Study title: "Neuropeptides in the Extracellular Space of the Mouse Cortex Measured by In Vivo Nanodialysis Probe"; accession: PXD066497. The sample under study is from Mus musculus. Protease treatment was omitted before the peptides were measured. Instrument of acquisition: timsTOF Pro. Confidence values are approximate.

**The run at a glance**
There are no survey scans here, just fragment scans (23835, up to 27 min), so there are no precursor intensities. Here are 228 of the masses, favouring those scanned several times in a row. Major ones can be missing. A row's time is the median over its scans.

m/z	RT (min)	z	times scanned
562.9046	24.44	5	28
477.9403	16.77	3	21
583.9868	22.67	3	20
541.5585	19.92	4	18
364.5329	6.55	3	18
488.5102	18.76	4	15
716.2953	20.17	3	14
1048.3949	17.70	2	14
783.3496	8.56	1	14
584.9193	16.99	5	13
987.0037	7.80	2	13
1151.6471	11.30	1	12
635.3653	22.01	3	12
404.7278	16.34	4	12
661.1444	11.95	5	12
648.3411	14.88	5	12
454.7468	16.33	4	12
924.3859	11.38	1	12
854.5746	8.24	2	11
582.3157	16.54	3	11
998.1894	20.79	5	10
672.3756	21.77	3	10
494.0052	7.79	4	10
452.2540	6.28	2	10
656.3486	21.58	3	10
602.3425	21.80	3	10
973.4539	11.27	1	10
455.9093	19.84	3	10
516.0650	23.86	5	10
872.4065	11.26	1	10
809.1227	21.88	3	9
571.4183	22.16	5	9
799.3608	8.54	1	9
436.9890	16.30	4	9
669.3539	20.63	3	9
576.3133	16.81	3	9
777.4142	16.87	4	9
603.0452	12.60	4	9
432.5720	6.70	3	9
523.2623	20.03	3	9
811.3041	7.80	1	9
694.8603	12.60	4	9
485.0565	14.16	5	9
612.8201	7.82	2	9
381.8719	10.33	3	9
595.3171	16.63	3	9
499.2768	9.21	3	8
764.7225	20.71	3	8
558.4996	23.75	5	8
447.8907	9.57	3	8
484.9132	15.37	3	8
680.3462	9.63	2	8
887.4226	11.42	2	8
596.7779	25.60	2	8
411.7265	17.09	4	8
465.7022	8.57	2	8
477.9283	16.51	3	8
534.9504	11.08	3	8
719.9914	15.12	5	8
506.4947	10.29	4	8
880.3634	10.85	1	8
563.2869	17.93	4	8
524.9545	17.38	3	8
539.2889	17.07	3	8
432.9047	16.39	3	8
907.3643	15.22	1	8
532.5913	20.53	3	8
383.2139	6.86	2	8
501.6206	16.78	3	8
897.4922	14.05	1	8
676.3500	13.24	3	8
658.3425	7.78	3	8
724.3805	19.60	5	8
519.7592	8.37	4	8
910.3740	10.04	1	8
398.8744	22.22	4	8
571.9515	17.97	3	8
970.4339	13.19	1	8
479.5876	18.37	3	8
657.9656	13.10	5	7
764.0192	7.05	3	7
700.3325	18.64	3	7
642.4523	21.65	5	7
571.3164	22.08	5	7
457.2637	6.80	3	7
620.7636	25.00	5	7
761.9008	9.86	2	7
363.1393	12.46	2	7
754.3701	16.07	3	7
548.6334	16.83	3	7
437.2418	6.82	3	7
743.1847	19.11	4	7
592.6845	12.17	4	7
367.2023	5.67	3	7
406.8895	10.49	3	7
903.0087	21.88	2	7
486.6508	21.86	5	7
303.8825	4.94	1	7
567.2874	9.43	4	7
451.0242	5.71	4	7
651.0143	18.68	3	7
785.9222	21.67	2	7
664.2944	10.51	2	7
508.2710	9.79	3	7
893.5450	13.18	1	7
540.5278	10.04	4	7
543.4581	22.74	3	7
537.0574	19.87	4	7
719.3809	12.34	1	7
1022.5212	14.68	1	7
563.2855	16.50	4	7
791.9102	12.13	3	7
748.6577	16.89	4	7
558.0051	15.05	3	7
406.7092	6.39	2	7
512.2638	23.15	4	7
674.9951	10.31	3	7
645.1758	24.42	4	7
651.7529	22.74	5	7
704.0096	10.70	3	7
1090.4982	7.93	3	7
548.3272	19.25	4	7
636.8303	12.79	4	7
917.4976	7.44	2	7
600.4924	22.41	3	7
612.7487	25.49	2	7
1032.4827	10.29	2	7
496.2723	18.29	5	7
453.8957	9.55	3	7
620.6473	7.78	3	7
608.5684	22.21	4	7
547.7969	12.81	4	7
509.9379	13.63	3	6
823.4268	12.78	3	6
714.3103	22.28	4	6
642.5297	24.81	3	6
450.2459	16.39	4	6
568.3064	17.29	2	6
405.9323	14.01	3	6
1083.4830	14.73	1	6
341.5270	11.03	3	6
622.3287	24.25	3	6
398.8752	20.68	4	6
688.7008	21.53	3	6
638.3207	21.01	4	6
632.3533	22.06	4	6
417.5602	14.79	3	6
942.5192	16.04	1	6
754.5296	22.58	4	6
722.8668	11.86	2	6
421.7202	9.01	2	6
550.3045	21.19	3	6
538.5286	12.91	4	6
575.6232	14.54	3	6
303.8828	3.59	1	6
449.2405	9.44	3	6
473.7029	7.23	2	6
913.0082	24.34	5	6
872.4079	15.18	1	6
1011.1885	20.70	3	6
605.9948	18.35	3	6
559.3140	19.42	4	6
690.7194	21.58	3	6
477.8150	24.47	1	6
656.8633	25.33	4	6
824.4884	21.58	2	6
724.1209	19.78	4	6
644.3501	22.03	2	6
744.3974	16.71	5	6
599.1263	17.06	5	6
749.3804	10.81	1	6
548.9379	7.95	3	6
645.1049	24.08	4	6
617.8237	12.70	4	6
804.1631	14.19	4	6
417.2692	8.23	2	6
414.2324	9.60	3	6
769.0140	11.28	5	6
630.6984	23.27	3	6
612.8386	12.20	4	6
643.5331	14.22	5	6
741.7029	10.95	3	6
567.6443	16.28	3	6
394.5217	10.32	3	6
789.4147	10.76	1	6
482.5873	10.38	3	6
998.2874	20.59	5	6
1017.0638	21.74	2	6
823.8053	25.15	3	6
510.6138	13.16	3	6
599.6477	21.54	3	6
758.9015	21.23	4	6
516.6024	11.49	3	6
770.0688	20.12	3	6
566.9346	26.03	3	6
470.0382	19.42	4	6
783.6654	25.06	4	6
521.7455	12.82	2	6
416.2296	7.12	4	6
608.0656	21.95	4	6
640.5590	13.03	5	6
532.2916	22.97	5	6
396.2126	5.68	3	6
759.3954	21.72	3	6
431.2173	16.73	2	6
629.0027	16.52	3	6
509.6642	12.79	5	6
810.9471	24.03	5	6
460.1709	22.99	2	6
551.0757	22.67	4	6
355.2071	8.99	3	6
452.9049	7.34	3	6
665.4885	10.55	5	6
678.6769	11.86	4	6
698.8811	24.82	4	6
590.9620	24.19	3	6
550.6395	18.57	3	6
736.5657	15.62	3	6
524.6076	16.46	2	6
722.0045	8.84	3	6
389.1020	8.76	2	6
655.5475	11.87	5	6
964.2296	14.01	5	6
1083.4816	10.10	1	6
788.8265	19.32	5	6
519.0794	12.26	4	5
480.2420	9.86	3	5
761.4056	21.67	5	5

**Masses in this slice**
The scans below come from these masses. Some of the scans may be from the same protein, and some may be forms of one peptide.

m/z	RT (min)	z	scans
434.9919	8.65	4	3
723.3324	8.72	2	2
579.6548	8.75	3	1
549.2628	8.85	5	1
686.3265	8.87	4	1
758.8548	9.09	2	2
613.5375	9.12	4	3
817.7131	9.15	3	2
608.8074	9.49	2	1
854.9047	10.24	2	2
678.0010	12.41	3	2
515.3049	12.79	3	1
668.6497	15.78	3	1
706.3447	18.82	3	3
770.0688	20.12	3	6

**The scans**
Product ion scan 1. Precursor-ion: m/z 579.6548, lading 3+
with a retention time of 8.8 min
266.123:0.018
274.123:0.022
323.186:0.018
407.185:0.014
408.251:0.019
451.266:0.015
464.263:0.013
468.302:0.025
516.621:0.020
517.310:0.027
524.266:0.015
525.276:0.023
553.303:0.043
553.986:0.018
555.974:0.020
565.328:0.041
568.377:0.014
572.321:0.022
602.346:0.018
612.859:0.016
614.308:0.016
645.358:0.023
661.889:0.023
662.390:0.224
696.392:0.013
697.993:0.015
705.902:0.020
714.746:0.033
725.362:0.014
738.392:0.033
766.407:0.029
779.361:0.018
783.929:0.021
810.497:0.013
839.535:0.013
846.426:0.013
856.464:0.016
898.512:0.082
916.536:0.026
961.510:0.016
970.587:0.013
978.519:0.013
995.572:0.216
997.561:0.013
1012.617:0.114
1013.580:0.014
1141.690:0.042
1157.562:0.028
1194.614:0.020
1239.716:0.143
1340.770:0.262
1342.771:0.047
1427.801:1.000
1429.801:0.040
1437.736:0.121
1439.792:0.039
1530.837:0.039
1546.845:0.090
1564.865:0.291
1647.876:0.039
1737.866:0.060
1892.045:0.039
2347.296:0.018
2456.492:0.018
Annotation: y_4 (468.302); y_6 (662.390); y_9 (1012.617); y_11 (1239.716); y_12 (1340.770); y_13 (1427.801); y_14 (1564.865); y_15^3 (555.974); b_7 (725.362); y_4-17 (451.266); y_6-17 (645.358); y_6-17^2 (323.186); y_8-17 (898.512); y_9-17 (995.572); y_12-18^2 (661.889); y_13-17^2 (705.902); y_14-18 (1546.845); y_15-18 (1647.876)
Call: ATHSTVQPPRPPPPVR (confidence 0.90)
Source protein: Vesicular glutamate transporter 1 (Slc17a7, Q3TXX4)

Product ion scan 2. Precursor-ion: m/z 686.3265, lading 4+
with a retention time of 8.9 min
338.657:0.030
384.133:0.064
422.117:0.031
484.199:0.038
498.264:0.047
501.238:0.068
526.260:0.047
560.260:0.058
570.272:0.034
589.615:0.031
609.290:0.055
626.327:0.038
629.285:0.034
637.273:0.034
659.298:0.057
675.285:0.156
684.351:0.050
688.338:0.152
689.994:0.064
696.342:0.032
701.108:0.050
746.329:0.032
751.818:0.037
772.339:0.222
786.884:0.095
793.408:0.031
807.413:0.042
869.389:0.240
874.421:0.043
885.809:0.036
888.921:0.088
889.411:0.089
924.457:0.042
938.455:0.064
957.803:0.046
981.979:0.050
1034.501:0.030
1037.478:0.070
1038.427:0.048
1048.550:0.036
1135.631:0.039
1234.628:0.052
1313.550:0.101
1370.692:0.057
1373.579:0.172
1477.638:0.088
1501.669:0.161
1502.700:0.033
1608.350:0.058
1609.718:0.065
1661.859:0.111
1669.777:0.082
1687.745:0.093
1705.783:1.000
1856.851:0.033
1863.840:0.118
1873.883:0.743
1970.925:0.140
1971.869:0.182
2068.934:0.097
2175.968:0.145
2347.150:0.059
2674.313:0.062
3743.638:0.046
Annotation: y_7 (807.413); y_11 (1234.628); y_15 (1705.783); y_16^2 (888.921); y_17 (1873.883); y_18 (1970.925); y_19^2 (1034.501); y_19^3 (689.994); b_4 (560.260); b_5 (675.285); b_6 (772.339); b_7 (869.389); b_9 (1037.478); y_11-17^2 (609.290); y_17-17 (1856.851); b_13-17^2 (746.329); int. HMD (384.133)
Call: YKHMDPPPAPMQDRSPSPRHPDVS (confidence 0.90)
Source protein: Microtubule-associated protein 1B (Map1b, P14873)

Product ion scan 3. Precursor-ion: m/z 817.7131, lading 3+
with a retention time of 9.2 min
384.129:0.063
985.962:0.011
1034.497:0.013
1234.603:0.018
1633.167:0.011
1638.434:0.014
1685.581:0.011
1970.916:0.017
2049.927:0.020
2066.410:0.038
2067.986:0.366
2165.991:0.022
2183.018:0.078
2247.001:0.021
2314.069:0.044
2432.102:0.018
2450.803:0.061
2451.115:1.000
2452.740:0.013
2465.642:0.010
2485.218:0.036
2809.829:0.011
Compared with scan 2, this peptide measures about 291.16 Da lighter. The peaks in common include scan 2's y_11, y_18 and y_19^2. Shifted by that mass: that scan's b_5 to 384.129 (b_3 here).
Annotation: y_11 (1234.603); y_18 (1970.916); y_18^2 (985.962); y_19 (2067.986); y_19^2 (1034.497); y_20 (2183.018); y_21 (2314.069); b_3 (384.129); b_20 (2247.001); y_20-17 (2165.991); p (2451.115)
Call: HMDPPPAPMQDRSPSPRHPDVS (confidence 0.60); alternatively anything else (confidence 0.40)
Source protein: Microtubule-associated protein 1B (Map1b, P14873), if the peptide is right

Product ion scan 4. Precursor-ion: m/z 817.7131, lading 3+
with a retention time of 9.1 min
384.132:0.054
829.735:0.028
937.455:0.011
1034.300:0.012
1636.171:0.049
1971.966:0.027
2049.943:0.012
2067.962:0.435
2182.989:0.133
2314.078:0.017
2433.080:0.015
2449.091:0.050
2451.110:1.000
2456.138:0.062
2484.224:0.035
Annotation: y_17^2 (937.455); y_19 (2067.962); y_20 (2182.989); y_21 (2314.078); b_3 (384.132); p (2451.110)
Call: HMDPPPAPMQDRSPSPRHPDVS (confidence 0.60); alternatively anything else (confidence 0.40)
Source protein: Microtubule-associated protein 1B (Map1b, P14873), if the peptide is right

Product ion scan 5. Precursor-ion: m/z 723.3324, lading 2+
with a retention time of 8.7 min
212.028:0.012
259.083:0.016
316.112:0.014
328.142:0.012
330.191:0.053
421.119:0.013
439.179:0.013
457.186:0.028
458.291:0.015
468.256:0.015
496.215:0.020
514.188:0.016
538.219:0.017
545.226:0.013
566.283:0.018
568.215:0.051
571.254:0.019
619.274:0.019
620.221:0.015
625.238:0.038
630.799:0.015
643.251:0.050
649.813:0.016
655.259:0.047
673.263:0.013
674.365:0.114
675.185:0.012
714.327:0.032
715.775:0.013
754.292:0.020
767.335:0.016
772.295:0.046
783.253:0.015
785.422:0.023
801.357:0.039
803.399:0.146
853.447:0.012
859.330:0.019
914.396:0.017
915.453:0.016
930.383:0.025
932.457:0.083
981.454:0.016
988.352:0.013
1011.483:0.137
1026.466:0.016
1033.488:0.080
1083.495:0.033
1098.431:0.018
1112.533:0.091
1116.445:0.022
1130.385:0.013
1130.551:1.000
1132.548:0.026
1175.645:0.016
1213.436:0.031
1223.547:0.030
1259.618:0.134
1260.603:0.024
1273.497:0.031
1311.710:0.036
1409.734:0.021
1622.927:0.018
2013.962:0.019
Annotation: y_4 (458.291); y_6 (674.365); y_7 (803.399); y_8 (932.457); y_9 (1033.488); y_10 (1130.551); y_11 (1259.618); b_3 (316.112); b_6 (643.251); b_7 (772.295); b_8 (859.330); b_9 (988.352); b_10 (1116.445); y_10-18 (1112.533); b_6-18 (625.238); b_7-18 (754.292); b_10-18 (1098.431); p-18^2 (714.327); int. PTEESE (673.263)
Call: GEEPTEESEKPLT (confidence 0.99)
Source protein: Microtubule-associated protein 1B (Map1b, P14873)

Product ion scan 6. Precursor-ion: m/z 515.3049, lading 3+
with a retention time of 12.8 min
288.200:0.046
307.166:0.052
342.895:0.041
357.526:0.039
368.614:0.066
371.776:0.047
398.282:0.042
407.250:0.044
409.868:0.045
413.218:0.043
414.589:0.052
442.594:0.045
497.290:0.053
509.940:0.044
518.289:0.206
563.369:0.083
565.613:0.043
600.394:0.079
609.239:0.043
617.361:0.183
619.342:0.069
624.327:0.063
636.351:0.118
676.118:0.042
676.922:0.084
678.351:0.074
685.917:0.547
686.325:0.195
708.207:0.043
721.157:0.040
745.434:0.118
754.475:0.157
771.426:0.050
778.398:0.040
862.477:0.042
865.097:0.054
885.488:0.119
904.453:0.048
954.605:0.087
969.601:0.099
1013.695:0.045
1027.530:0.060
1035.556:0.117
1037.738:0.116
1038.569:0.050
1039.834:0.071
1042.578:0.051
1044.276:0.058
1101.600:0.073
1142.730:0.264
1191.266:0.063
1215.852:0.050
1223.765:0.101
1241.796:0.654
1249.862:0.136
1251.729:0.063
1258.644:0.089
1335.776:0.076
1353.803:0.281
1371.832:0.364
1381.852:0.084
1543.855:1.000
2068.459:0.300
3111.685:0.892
Annotation: y_2 (288.200); y_4 (518.289); y_5 (617.361); y_9 (1142.730); y_10 (1241.796); y_11^2 (685.917); y_11-17 (1353.803); y_11-18^2 (676.922); int. KRL (398.282)
Call: (ac)-MEVKRLKVTELR (confidence 0.99)
Source protein: Heterogeneous nuclear ribonucleoprotein U-like protein 2 (Hnrnpul2, Q00PI9)

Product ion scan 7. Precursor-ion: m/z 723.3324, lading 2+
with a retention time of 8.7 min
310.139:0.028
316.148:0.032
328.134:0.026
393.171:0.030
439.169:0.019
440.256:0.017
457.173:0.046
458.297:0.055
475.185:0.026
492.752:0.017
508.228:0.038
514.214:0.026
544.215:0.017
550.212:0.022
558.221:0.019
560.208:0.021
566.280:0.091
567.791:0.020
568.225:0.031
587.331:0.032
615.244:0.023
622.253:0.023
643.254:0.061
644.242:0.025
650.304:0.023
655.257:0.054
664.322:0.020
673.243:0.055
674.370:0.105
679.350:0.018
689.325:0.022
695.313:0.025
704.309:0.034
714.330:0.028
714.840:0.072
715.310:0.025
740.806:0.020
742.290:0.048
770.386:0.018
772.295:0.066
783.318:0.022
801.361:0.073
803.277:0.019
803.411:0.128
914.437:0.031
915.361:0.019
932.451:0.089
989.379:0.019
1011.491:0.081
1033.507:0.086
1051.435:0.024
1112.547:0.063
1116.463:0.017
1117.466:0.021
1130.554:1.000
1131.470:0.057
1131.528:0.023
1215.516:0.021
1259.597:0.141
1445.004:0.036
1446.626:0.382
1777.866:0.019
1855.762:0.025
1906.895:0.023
Same precursor as scan 5 and at about the same time. Shared peaks include that scan's b_10, y_4, y_6, y_7, y_8, y_9, y_10 and y_11.
Annotation: y_4 (458.297); y_5 (587.331); y_6 (674.370); y_7 (803.411); y_8 (932.451); y_9 (1033.507); y_10 (1130.554); y_11 (1259.597); b_5 (514.214); b_6 (643.254); b_7 (772.295); b_10 (1116.463); y_8-18 (914.437); y_10-18 (1112.547); p-18^2 (714.330); b_10 iso1 (1117.466)
Call: GEEPTEESEKPLT (confidence 0.99)
Source protein: Microtubule-associated protein 1B (Map1b, P14873)

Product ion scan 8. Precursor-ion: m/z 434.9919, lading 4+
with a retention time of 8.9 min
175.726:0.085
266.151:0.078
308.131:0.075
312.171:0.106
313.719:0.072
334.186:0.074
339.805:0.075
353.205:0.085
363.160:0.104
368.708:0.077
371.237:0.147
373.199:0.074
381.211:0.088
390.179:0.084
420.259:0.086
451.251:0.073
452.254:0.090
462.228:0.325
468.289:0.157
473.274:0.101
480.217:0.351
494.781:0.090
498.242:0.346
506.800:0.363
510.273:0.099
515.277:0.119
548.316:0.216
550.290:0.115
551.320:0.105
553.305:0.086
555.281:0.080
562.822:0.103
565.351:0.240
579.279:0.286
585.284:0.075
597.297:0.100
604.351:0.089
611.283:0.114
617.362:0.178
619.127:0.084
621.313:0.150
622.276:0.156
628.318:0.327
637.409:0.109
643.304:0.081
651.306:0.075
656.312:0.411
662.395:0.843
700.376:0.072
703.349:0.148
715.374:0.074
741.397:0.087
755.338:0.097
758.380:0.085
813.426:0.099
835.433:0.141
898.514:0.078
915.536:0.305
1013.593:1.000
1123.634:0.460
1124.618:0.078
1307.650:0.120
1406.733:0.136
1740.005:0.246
Annotation: y_3 (371.237); y_4 (468.289); y_5 (565.351); y_6 (662.395); y_8 (915.536); y_9^2 (506.800); b_6 (597.297); y_5-17 (548.316); y_8-17 (898.514); y_10-17 (1123.634); b_5-18 (480.217); b_6-18 (579.279)
Call: ATHSTVQPPRPPPPVR (confidence 0.90)
Source protein: Vesicular glutamate transporter 1 (Slc17a7, Q3TXX4)

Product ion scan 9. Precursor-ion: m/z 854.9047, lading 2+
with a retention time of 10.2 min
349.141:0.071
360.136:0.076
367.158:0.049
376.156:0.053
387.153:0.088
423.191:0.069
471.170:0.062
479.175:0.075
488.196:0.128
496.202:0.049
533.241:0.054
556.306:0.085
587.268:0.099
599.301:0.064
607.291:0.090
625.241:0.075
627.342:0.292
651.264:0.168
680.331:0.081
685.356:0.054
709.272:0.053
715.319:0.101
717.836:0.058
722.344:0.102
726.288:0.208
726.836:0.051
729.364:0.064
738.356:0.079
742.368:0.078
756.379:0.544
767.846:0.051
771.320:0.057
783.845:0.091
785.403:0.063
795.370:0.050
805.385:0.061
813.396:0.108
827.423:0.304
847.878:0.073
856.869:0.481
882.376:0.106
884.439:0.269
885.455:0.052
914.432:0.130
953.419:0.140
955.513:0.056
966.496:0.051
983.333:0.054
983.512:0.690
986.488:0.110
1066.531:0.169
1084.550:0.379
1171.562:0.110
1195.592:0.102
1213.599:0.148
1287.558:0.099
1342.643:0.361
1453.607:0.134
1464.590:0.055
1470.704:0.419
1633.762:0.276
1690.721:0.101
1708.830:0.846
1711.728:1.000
Annotation: y_3 (367.158); y_4 (496.202); y_5 (625.241); y_6 (726.288); y_8 (882.376); y_9 (953.419); b_6 (556.306); b_7 (627.342); b_8 (756.379); b_9 (827.423); b_10 (884.439); b_11 (983.512); b_12 (1084.550); b_13 (1213.599); b_14 (1342.643); b_15 (1470.704); b_16 (1633.762); y_4-17 (479.175); y_6-17 (709.272); b_11-17 (966.496); b_12-18 (1066.531); b_13-18 (1195.592); b_15-18^2 (726.836); a_11 (955.513); int. TEE (360.136); int. TEEQ (488.196)
Call: AVADKAAEAGVTEEQYG (confidence 0.99)
Source protein: Microtubule-associated protein 1B (Map1b, P14873)

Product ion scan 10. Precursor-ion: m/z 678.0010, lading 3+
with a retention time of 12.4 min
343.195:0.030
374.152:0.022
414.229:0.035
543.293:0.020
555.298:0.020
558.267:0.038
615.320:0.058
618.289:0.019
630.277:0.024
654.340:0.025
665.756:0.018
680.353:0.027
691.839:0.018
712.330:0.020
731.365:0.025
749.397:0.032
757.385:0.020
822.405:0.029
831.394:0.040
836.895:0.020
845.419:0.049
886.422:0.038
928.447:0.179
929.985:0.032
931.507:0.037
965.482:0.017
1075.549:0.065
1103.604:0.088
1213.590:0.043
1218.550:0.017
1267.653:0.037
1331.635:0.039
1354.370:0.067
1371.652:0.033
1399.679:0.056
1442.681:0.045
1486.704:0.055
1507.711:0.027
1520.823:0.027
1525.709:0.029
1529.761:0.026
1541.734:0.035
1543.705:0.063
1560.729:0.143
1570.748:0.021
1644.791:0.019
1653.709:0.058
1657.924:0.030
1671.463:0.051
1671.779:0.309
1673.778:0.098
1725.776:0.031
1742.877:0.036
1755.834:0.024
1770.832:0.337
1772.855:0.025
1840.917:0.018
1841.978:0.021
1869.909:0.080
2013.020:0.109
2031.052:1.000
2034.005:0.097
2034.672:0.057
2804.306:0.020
Annotation: y_16^2 (845.419); b_3 (343.195); b_4 (414.229); b_7 (749.397); b_11 (1213.590); b_12 (1399.679); b_13 (1486.704); b_14 (1543.705); b_15 (1671.779); b_16 (1770.832); b_17 (1869.909); y_7-18 (615.320); y_16-17^2 (836.895); b_9-18 (965.482); b_12-17^2 (691.839); b_14-18 (1525.709)
Call: TQLAPHTPHETWSGQVVGS (confidence 0.99)
Source protein: Cold shock domain-containing protein C2 (Csdc2, Q91YQ3)

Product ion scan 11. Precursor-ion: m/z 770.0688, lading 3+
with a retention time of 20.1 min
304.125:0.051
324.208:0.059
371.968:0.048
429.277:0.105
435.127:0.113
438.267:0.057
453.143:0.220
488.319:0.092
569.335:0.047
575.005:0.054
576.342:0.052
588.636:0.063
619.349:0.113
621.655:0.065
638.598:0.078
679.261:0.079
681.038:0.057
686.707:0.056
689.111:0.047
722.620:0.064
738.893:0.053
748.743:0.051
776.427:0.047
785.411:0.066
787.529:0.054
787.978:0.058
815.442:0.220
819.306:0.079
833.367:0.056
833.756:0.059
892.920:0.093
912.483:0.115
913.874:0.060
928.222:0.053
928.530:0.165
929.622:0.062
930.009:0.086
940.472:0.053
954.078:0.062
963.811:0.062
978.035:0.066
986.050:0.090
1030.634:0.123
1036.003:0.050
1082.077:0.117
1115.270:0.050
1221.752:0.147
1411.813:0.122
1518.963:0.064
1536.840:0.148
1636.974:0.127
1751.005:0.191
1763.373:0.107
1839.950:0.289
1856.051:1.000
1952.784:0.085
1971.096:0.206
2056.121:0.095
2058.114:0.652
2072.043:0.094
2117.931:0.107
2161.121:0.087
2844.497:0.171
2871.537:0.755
Annotation: y_4 (429.277); y_11 (1221.752); y_17 (1856.051); y_17^2 (928.530); y_18 (1971.096); y_18^2 (986.050); y_19 (2058.114); y_19^3 (686.707); y_20 (2161.121); b_4 (453.143); b_17^2 (940.472); b_4-18 (435.127); b_19-18 (2072.043); int. PQVL (438.267)
Call: FCSDPELASHPQVLNKIPILS (confidence 0.90)
Source protein: Neurochondrin (Ncdn, Q9Z0E0)

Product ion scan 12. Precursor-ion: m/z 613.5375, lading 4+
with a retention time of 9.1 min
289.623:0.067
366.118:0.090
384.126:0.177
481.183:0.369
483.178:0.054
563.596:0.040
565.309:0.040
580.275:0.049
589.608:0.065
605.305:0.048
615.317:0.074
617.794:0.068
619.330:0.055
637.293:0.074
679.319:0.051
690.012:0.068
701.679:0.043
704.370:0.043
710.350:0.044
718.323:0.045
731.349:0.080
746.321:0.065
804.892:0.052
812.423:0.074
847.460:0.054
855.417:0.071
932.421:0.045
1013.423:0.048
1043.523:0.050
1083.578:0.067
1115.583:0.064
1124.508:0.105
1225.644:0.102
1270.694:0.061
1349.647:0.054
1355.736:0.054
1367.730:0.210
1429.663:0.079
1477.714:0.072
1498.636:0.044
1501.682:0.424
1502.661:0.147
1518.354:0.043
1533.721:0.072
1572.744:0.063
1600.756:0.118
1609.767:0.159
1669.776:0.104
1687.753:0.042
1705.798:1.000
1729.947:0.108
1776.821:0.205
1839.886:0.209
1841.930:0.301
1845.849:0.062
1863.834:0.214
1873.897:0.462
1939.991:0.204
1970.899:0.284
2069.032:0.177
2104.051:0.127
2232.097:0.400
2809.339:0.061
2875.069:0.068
Relative to scan 2, the neutral mass is about 291.16 Da lighter. Recurring here: scan 2's y_15, y_17 and y_18. Shifted by that mass: that scan's b_5 to 384.126 (b_3 here), b_6 to 481.183 (b_4 here), b_9 to 746.321 (b_7 here).
Annotation: y_6 (710.350); y_12 (1349.647); y_13 (1477.714); y_14^2 (804.892); y_15 (1705.798); y_16 (1776.821); y_17 (1873.897); y_18 (1970.899); y_19^3 (690.012); b_3 (384.126); b_4 (481.183); b_5^2 (289.623); b_7 (746.321); y_15-18 (1687.753); b_3-18 (366.118)
Call: HMDPPPAPMQDRSPSPRHPDVS (confidence 0.90)
Source protein: Microtubule-associated protein 1B (Map1b, P14873)

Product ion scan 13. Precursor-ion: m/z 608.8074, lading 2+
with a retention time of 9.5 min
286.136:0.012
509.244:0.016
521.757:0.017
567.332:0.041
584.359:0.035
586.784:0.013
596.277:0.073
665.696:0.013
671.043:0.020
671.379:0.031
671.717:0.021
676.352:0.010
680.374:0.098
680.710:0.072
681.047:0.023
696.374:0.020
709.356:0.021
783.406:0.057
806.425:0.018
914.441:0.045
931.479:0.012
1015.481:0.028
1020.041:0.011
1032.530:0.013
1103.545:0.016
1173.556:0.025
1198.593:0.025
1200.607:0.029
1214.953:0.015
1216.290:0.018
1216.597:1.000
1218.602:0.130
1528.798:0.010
Annotation: y_5 (584.359); y_8 (931.479); y_9 (1032.530); y_10 (1103.545); b_3 (286.136); b_9^2 (521.757); y_5-17 (567.332); y_6-17 (696.374); y_7-17 (783.406); y_8-17 (914.441); y_9-17 (1015.481); p (1216.597)
Call: (ac)-AATMSEPRRVG (confidence 0.90)
Source protein: Pyrroline-5-carboxylate reductase 3 (Pycr3, Q9DCC4)

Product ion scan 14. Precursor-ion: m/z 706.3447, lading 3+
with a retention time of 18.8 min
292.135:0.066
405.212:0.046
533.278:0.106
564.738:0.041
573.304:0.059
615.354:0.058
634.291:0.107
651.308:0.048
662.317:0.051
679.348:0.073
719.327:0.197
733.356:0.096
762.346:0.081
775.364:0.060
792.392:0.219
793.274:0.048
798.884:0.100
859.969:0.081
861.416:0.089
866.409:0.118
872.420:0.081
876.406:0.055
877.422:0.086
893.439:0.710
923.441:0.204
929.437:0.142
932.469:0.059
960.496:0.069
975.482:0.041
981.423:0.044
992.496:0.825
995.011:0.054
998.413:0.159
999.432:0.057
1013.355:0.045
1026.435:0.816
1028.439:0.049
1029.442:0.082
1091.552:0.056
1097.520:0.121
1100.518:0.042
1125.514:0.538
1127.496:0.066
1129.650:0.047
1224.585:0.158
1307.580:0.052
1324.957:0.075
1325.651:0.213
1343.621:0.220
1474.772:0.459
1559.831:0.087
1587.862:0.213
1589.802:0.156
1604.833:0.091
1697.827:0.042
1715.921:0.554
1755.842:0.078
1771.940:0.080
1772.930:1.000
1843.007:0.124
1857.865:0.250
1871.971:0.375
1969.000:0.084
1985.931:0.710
Annotation: y_6 (792.392); y_7 (893.439); y_8 (992.496); b_3 (292.135); b_5 (533.278); b_6 (662.317); b_8 (866.409); b_9 (923.441); b_10 (1026.435); b_11 (1125.514); b_12 (1224.585); b_13 (1325.651); b_17 (1857.865); b_17^2 (929.437); b_18 (1985.931); y_6-17 (775.364); y_7-17 (876.406); y_8-17 (975.482); a_11 (1097.520)
Call: PGHLQEGFGCVVTNRFDQL (confidence 0.99)
Source protein: SERPINE1 mRNA-binding protein 1 (Serbp1, Q9CY58)
Apparently also in the isolation window: AKDVKFGADARALMLQGVDL, 3+, precursor 706.71. Ions: b_14 (1474.772); b_15 (1587.862); b_16 (1715.921); b_17 (1772.930)

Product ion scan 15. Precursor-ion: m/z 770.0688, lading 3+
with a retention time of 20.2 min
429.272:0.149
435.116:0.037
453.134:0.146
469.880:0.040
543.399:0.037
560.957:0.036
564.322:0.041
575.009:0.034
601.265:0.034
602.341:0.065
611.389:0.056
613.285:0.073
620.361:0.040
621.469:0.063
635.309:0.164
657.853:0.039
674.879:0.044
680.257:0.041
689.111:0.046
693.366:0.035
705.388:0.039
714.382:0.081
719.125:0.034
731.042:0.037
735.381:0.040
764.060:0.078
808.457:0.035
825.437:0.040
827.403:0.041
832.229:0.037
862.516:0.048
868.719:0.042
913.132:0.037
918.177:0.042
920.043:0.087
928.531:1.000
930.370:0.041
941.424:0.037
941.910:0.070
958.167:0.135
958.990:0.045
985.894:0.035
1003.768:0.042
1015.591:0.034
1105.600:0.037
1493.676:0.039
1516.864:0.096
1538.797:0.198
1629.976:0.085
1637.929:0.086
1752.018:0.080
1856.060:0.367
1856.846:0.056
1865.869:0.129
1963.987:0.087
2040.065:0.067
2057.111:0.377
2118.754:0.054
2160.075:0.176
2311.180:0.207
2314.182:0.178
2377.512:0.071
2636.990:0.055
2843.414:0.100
Same precursor as scan 11 and at about the same time. Recurring here: that scan's y_4, y_17 and y_17^2.
Annotation: y_4 (429.272); y_11^2 (611.389); y_14 (1516.864); y_15 (1629.976); y_17 (1856.060); y_17^2 (928.531); p-18^3 (764.060)
Call: FCSDPELASHPQVLNKIPILS (confidence 0.90)
Source protein: Neurochondrin (Ncdn, Q9Z0E0)

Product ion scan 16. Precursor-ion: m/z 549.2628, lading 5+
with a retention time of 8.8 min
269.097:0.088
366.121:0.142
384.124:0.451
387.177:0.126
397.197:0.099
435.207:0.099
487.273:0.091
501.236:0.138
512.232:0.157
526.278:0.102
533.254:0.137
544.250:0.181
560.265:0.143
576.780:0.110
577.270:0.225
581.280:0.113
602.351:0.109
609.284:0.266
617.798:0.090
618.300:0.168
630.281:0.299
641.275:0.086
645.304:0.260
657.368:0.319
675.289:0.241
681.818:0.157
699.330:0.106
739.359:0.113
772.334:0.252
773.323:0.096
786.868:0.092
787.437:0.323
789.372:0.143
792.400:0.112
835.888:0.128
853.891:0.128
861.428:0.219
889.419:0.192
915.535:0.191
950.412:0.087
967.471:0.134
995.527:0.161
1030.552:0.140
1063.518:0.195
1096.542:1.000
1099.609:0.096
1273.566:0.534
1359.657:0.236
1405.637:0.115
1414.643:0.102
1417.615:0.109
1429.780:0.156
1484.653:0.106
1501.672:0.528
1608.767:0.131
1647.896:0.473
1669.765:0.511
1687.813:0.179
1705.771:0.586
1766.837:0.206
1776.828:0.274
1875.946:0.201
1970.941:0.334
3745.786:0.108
Same neutral mass as scan 2, in a different charge state and at about the same time. Recurring here: scan 2's b_4, b_5, b_6 and y_18.
Annotation: y_13^2 (739.359); y_14 (1608.767); y_16 (1776.828); y_18 (1970.941); b_4 (560.265); b_5 (675.289); b_6 (772.334); b_7^2 (435.207); y_15-18 (1687.813)
Call: YKHMDPPPAPMQDRSPSPRHPDVS (confidence 0.90)
Source protein: Microtubule-associated protein 1B (Map1b, P14873)

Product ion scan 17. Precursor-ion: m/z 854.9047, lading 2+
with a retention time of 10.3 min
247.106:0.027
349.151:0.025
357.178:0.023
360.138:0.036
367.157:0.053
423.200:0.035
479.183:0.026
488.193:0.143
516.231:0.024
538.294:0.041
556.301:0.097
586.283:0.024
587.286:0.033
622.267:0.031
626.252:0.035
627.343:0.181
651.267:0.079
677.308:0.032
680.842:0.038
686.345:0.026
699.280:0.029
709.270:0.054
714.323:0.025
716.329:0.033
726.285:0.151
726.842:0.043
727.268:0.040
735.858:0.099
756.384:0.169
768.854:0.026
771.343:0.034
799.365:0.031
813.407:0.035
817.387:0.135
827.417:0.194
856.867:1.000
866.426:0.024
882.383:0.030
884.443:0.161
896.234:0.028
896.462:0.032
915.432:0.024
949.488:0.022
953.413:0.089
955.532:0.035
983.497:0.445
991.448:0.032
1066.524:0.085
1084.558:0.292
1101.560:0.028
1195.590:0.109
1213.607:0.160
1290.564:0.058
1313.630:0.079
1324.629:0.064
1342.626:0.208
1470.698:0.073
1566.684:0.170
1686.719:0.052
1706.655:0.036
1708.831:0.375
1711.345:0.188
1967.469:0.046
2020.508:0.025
The same precursor as scan 9 and at about the same time. The peaks in common include that scan's b_12, b_13, b_14, b_15, y_3, y_6, y_8 and y_9.
Annotation: y_3 (367.157); y_6 (726.285); y_8 (882.383); y_9 (953.413); b_4 (357.178); b_6 (556.301); b_7 (627.343); b_8 (756.384); b_9 (827.417); b_10 (884.443); b_11 (983.497); b_12 (1084.558); b_13 (1213.607); b_14 (1342.626); b_15 (1470.698); b_15^2 (735.858); b_16^2 (817.387); y_3-18 (349.151); y_4-17 (479.183); y_6-17 (709.270); b_6-18 (538.294); b_10-18 (866.426); b_13-18 (1195.590); b_14-18 (1324.629); b_15-18^2 (726.842); int. TEE (360.138); int. TEEQ (488.193)
Call: AVADKAAEAGVTEEQYG (confidence 0.99)
Source protein: Microtubule-associated protein 1B (Map1b, P14873)

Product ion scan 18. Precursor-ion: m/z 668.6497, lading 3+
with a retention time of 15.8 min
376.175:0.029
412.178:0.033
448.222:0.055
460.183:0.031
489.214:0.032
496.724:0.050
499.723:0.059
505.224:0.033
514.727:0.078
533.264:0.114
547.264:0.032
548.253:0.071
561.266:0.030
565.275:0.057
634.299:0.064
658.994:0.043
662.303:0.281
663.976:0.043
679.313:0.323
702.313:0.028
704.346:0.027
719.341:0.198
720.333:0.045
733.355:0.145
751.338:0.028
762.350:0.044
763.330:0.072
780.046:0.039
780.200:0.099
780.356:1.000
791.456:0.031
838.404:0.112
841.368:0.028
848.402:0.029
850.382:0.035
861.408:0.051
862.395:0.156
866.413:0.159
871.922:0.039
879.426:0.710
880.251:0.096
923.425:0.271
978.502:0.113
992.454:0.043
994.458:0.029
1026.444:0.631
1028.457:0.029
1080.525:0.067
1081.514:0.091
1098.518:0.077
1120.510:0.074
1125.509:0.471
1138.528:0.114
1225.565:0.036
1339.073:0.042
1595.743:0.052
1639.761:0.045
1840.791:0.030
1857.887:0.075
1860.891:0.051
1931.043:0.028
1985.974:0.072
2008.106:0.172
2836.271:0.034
Against scan 14, the neutral mass is about 113.08 Da lighter. The peaks in common include that scan's b_8, b_9, b_10, b_11 and b_17. Shifted by that mass: that scan's y_6 to 679.313 (y_5 here), y_7 to 780.356 (y_6 here), y_8 to 879.426 (y_7 here).
Annotation: y_4 (565.275); y_5 (679.313); y_6 (780.356); y_7 (879.426); y_8 (978.502); y_9 (1081.514); y_10 (1138.528); b_7 (719.341); b_8 (866.413); b_9 (923.425); b_10 (1026.444); b_11 (1125.509); b_14^2 (720.333); b_15 (1595.743); b_16^2 (871.922); b_17 (1857.887); y_4-18 (547.264); y_4-17 (548.253); y_6-18 (762.350); y_6-17 (763.330); y_7-18 (861.408); y_7-17 (862.395); y_10-18 (1120.510); y_10-17^2 (561.266); y_11-18^2 (634.299); b_7-17 (702.313); b_8-18 (848.402)
Call: PGHLQEGFGCVVTNRFDQ (confidence 0.99)
Source protein: SERPINE1 mRNA-binding protein 1 (Serbp1, Q9CY58)

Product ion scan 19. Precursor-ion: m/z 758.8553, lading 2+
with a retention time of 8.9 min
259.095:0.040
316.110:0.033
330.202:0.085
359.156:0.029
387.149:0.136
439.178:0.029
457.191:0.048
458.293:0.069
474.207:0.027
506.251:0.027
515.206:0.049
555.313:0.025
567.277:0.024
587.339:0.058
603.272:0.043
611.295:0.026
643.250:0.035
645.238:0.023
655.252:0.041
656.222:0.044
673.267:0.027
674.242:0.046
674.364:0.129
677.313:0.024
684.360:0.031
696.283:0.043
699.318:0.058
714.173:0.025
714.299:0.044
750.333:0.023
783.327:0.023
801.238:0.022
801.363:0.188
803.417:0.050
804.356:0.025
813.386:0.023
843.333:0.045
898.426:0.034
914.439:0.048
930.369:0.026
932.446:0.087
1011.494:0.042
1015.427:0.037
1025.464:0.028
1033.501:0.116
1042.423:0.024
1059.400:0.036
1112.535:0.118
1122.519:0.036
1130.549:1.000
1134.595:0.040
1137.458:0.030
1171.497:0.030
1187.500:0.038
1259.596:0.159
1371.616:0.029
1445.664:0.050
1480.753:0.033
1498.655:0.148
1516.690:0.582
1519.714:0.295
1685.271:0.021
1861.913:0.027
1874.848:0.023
Compared with scan 5, this peptide measures about 71.05 Da heavier. The peaks in common include that scan's y_4, y_6, y_7, y_8, y_9, y_10 and y_11. Shifted by that mass: that scan's b_3 to 387.149 (b_4 here), b_6 to 714.299 (b_7 here), b_7 to 843.333 (b_8 here), b_8 to 930.369 (b_9 here), b_9 to 1059.400 (b_10 here).
Annotation: y_3 (330.202); y_4 (458.293); y_5 (587.339); y_6 (674.364); y_7 (803.417); y_8 (932.446); y_9 (1033.501); y_10 (1130.549); y_11 (1259.596); y_13 (1445.664); b_4 (387.149); b_7 (714.299); b_8 (843.333); b_9 (930.369); b_10 (1059.400); b_11 (1187.500); b_13^2 (699.318); y_8-18 (914.439); y_10-18 (1112.535); y_12-17 (1371.616); b_7-18 (696.283); a_4 (359.156); p-17^2 (750.333); p (1516.690); int. GEE (316.110); int. EEPT (457.191); int. PTEESE (673.267)
Call: AGEEPTEESEKPLT (confidence 0.99)
Source protein: Microtubule-associated protein 1B (Map1b, P14873)

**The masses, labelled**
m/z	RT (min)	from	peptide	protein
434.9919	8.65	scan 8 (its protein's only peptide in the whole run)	ATHSTVQPPRPPPPVR	Slc17a7 (rests on one peptide)
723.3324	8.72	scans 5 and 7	GEEPTEESEKPLT	Map1b
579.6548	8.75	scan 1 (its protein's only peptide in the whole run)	ATHSTVQPPRPPPPVR	Slc17a7 (rests on one peptide)
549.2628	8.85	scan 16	YKHMDPPPAPMQDRSPSPRHPDVS	Map1b
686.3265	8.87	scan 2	YKHMDPPPAPMQDRSPSPRHPDVS	Map1b
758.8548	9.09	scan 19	AGEEPTEESEKPLT	Map1b
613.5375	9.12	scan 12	HMDPPPAPMQDRSPSPRHPDVS	Map1b
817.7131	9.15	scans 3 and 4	HMDPPPAPMQDRSPSPRHPDVS (uncertain)	Map1b, if the peptide is right
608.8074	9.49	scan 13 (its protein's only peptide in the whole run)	(ac)-AATMSEPRRVG	Pycr3 (rests on one peptide)
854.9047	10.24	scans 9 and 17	AVADKAAEAGVTEEQYG	Map1b
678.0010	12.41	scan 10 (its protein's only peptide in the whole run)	TQLAPHTPHETWSGQVVGS	Csdc2 (rests on one peptide)
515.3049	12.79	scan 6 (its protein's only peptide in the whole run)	(ac)-MEVKRLKVTELR	Hnrnpul2 (rests on one peptide)
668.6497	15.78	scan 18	PGHLQEGFGCVVTNRFDQ	Serbp1
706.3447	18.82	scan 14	PGHLQEGFGCVVTNRFDQL	Serbp1
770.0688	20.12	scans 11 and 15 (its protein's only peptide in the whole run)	FCSDPELASHPQVLNKIPILS	Ncdn (rests on one peptide)

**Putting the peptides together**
- Scans 2, 5, 7, 9, 12, 16, 17 and 19: 5 peptides of Microtubule-associated protein 1B (Map1b, P14873). These scans cover residues 1044-1060, 2107-2120 and 2191-2214 of its 2464 residues. Scans 3 and 4 may belong here too.
- Scans 14 and 18: 2 peptides of SERPINE1 mRNA-binding protein 1 (Serbp1, Q9CY58). These scans cover residues 2-20 of its 407 residues.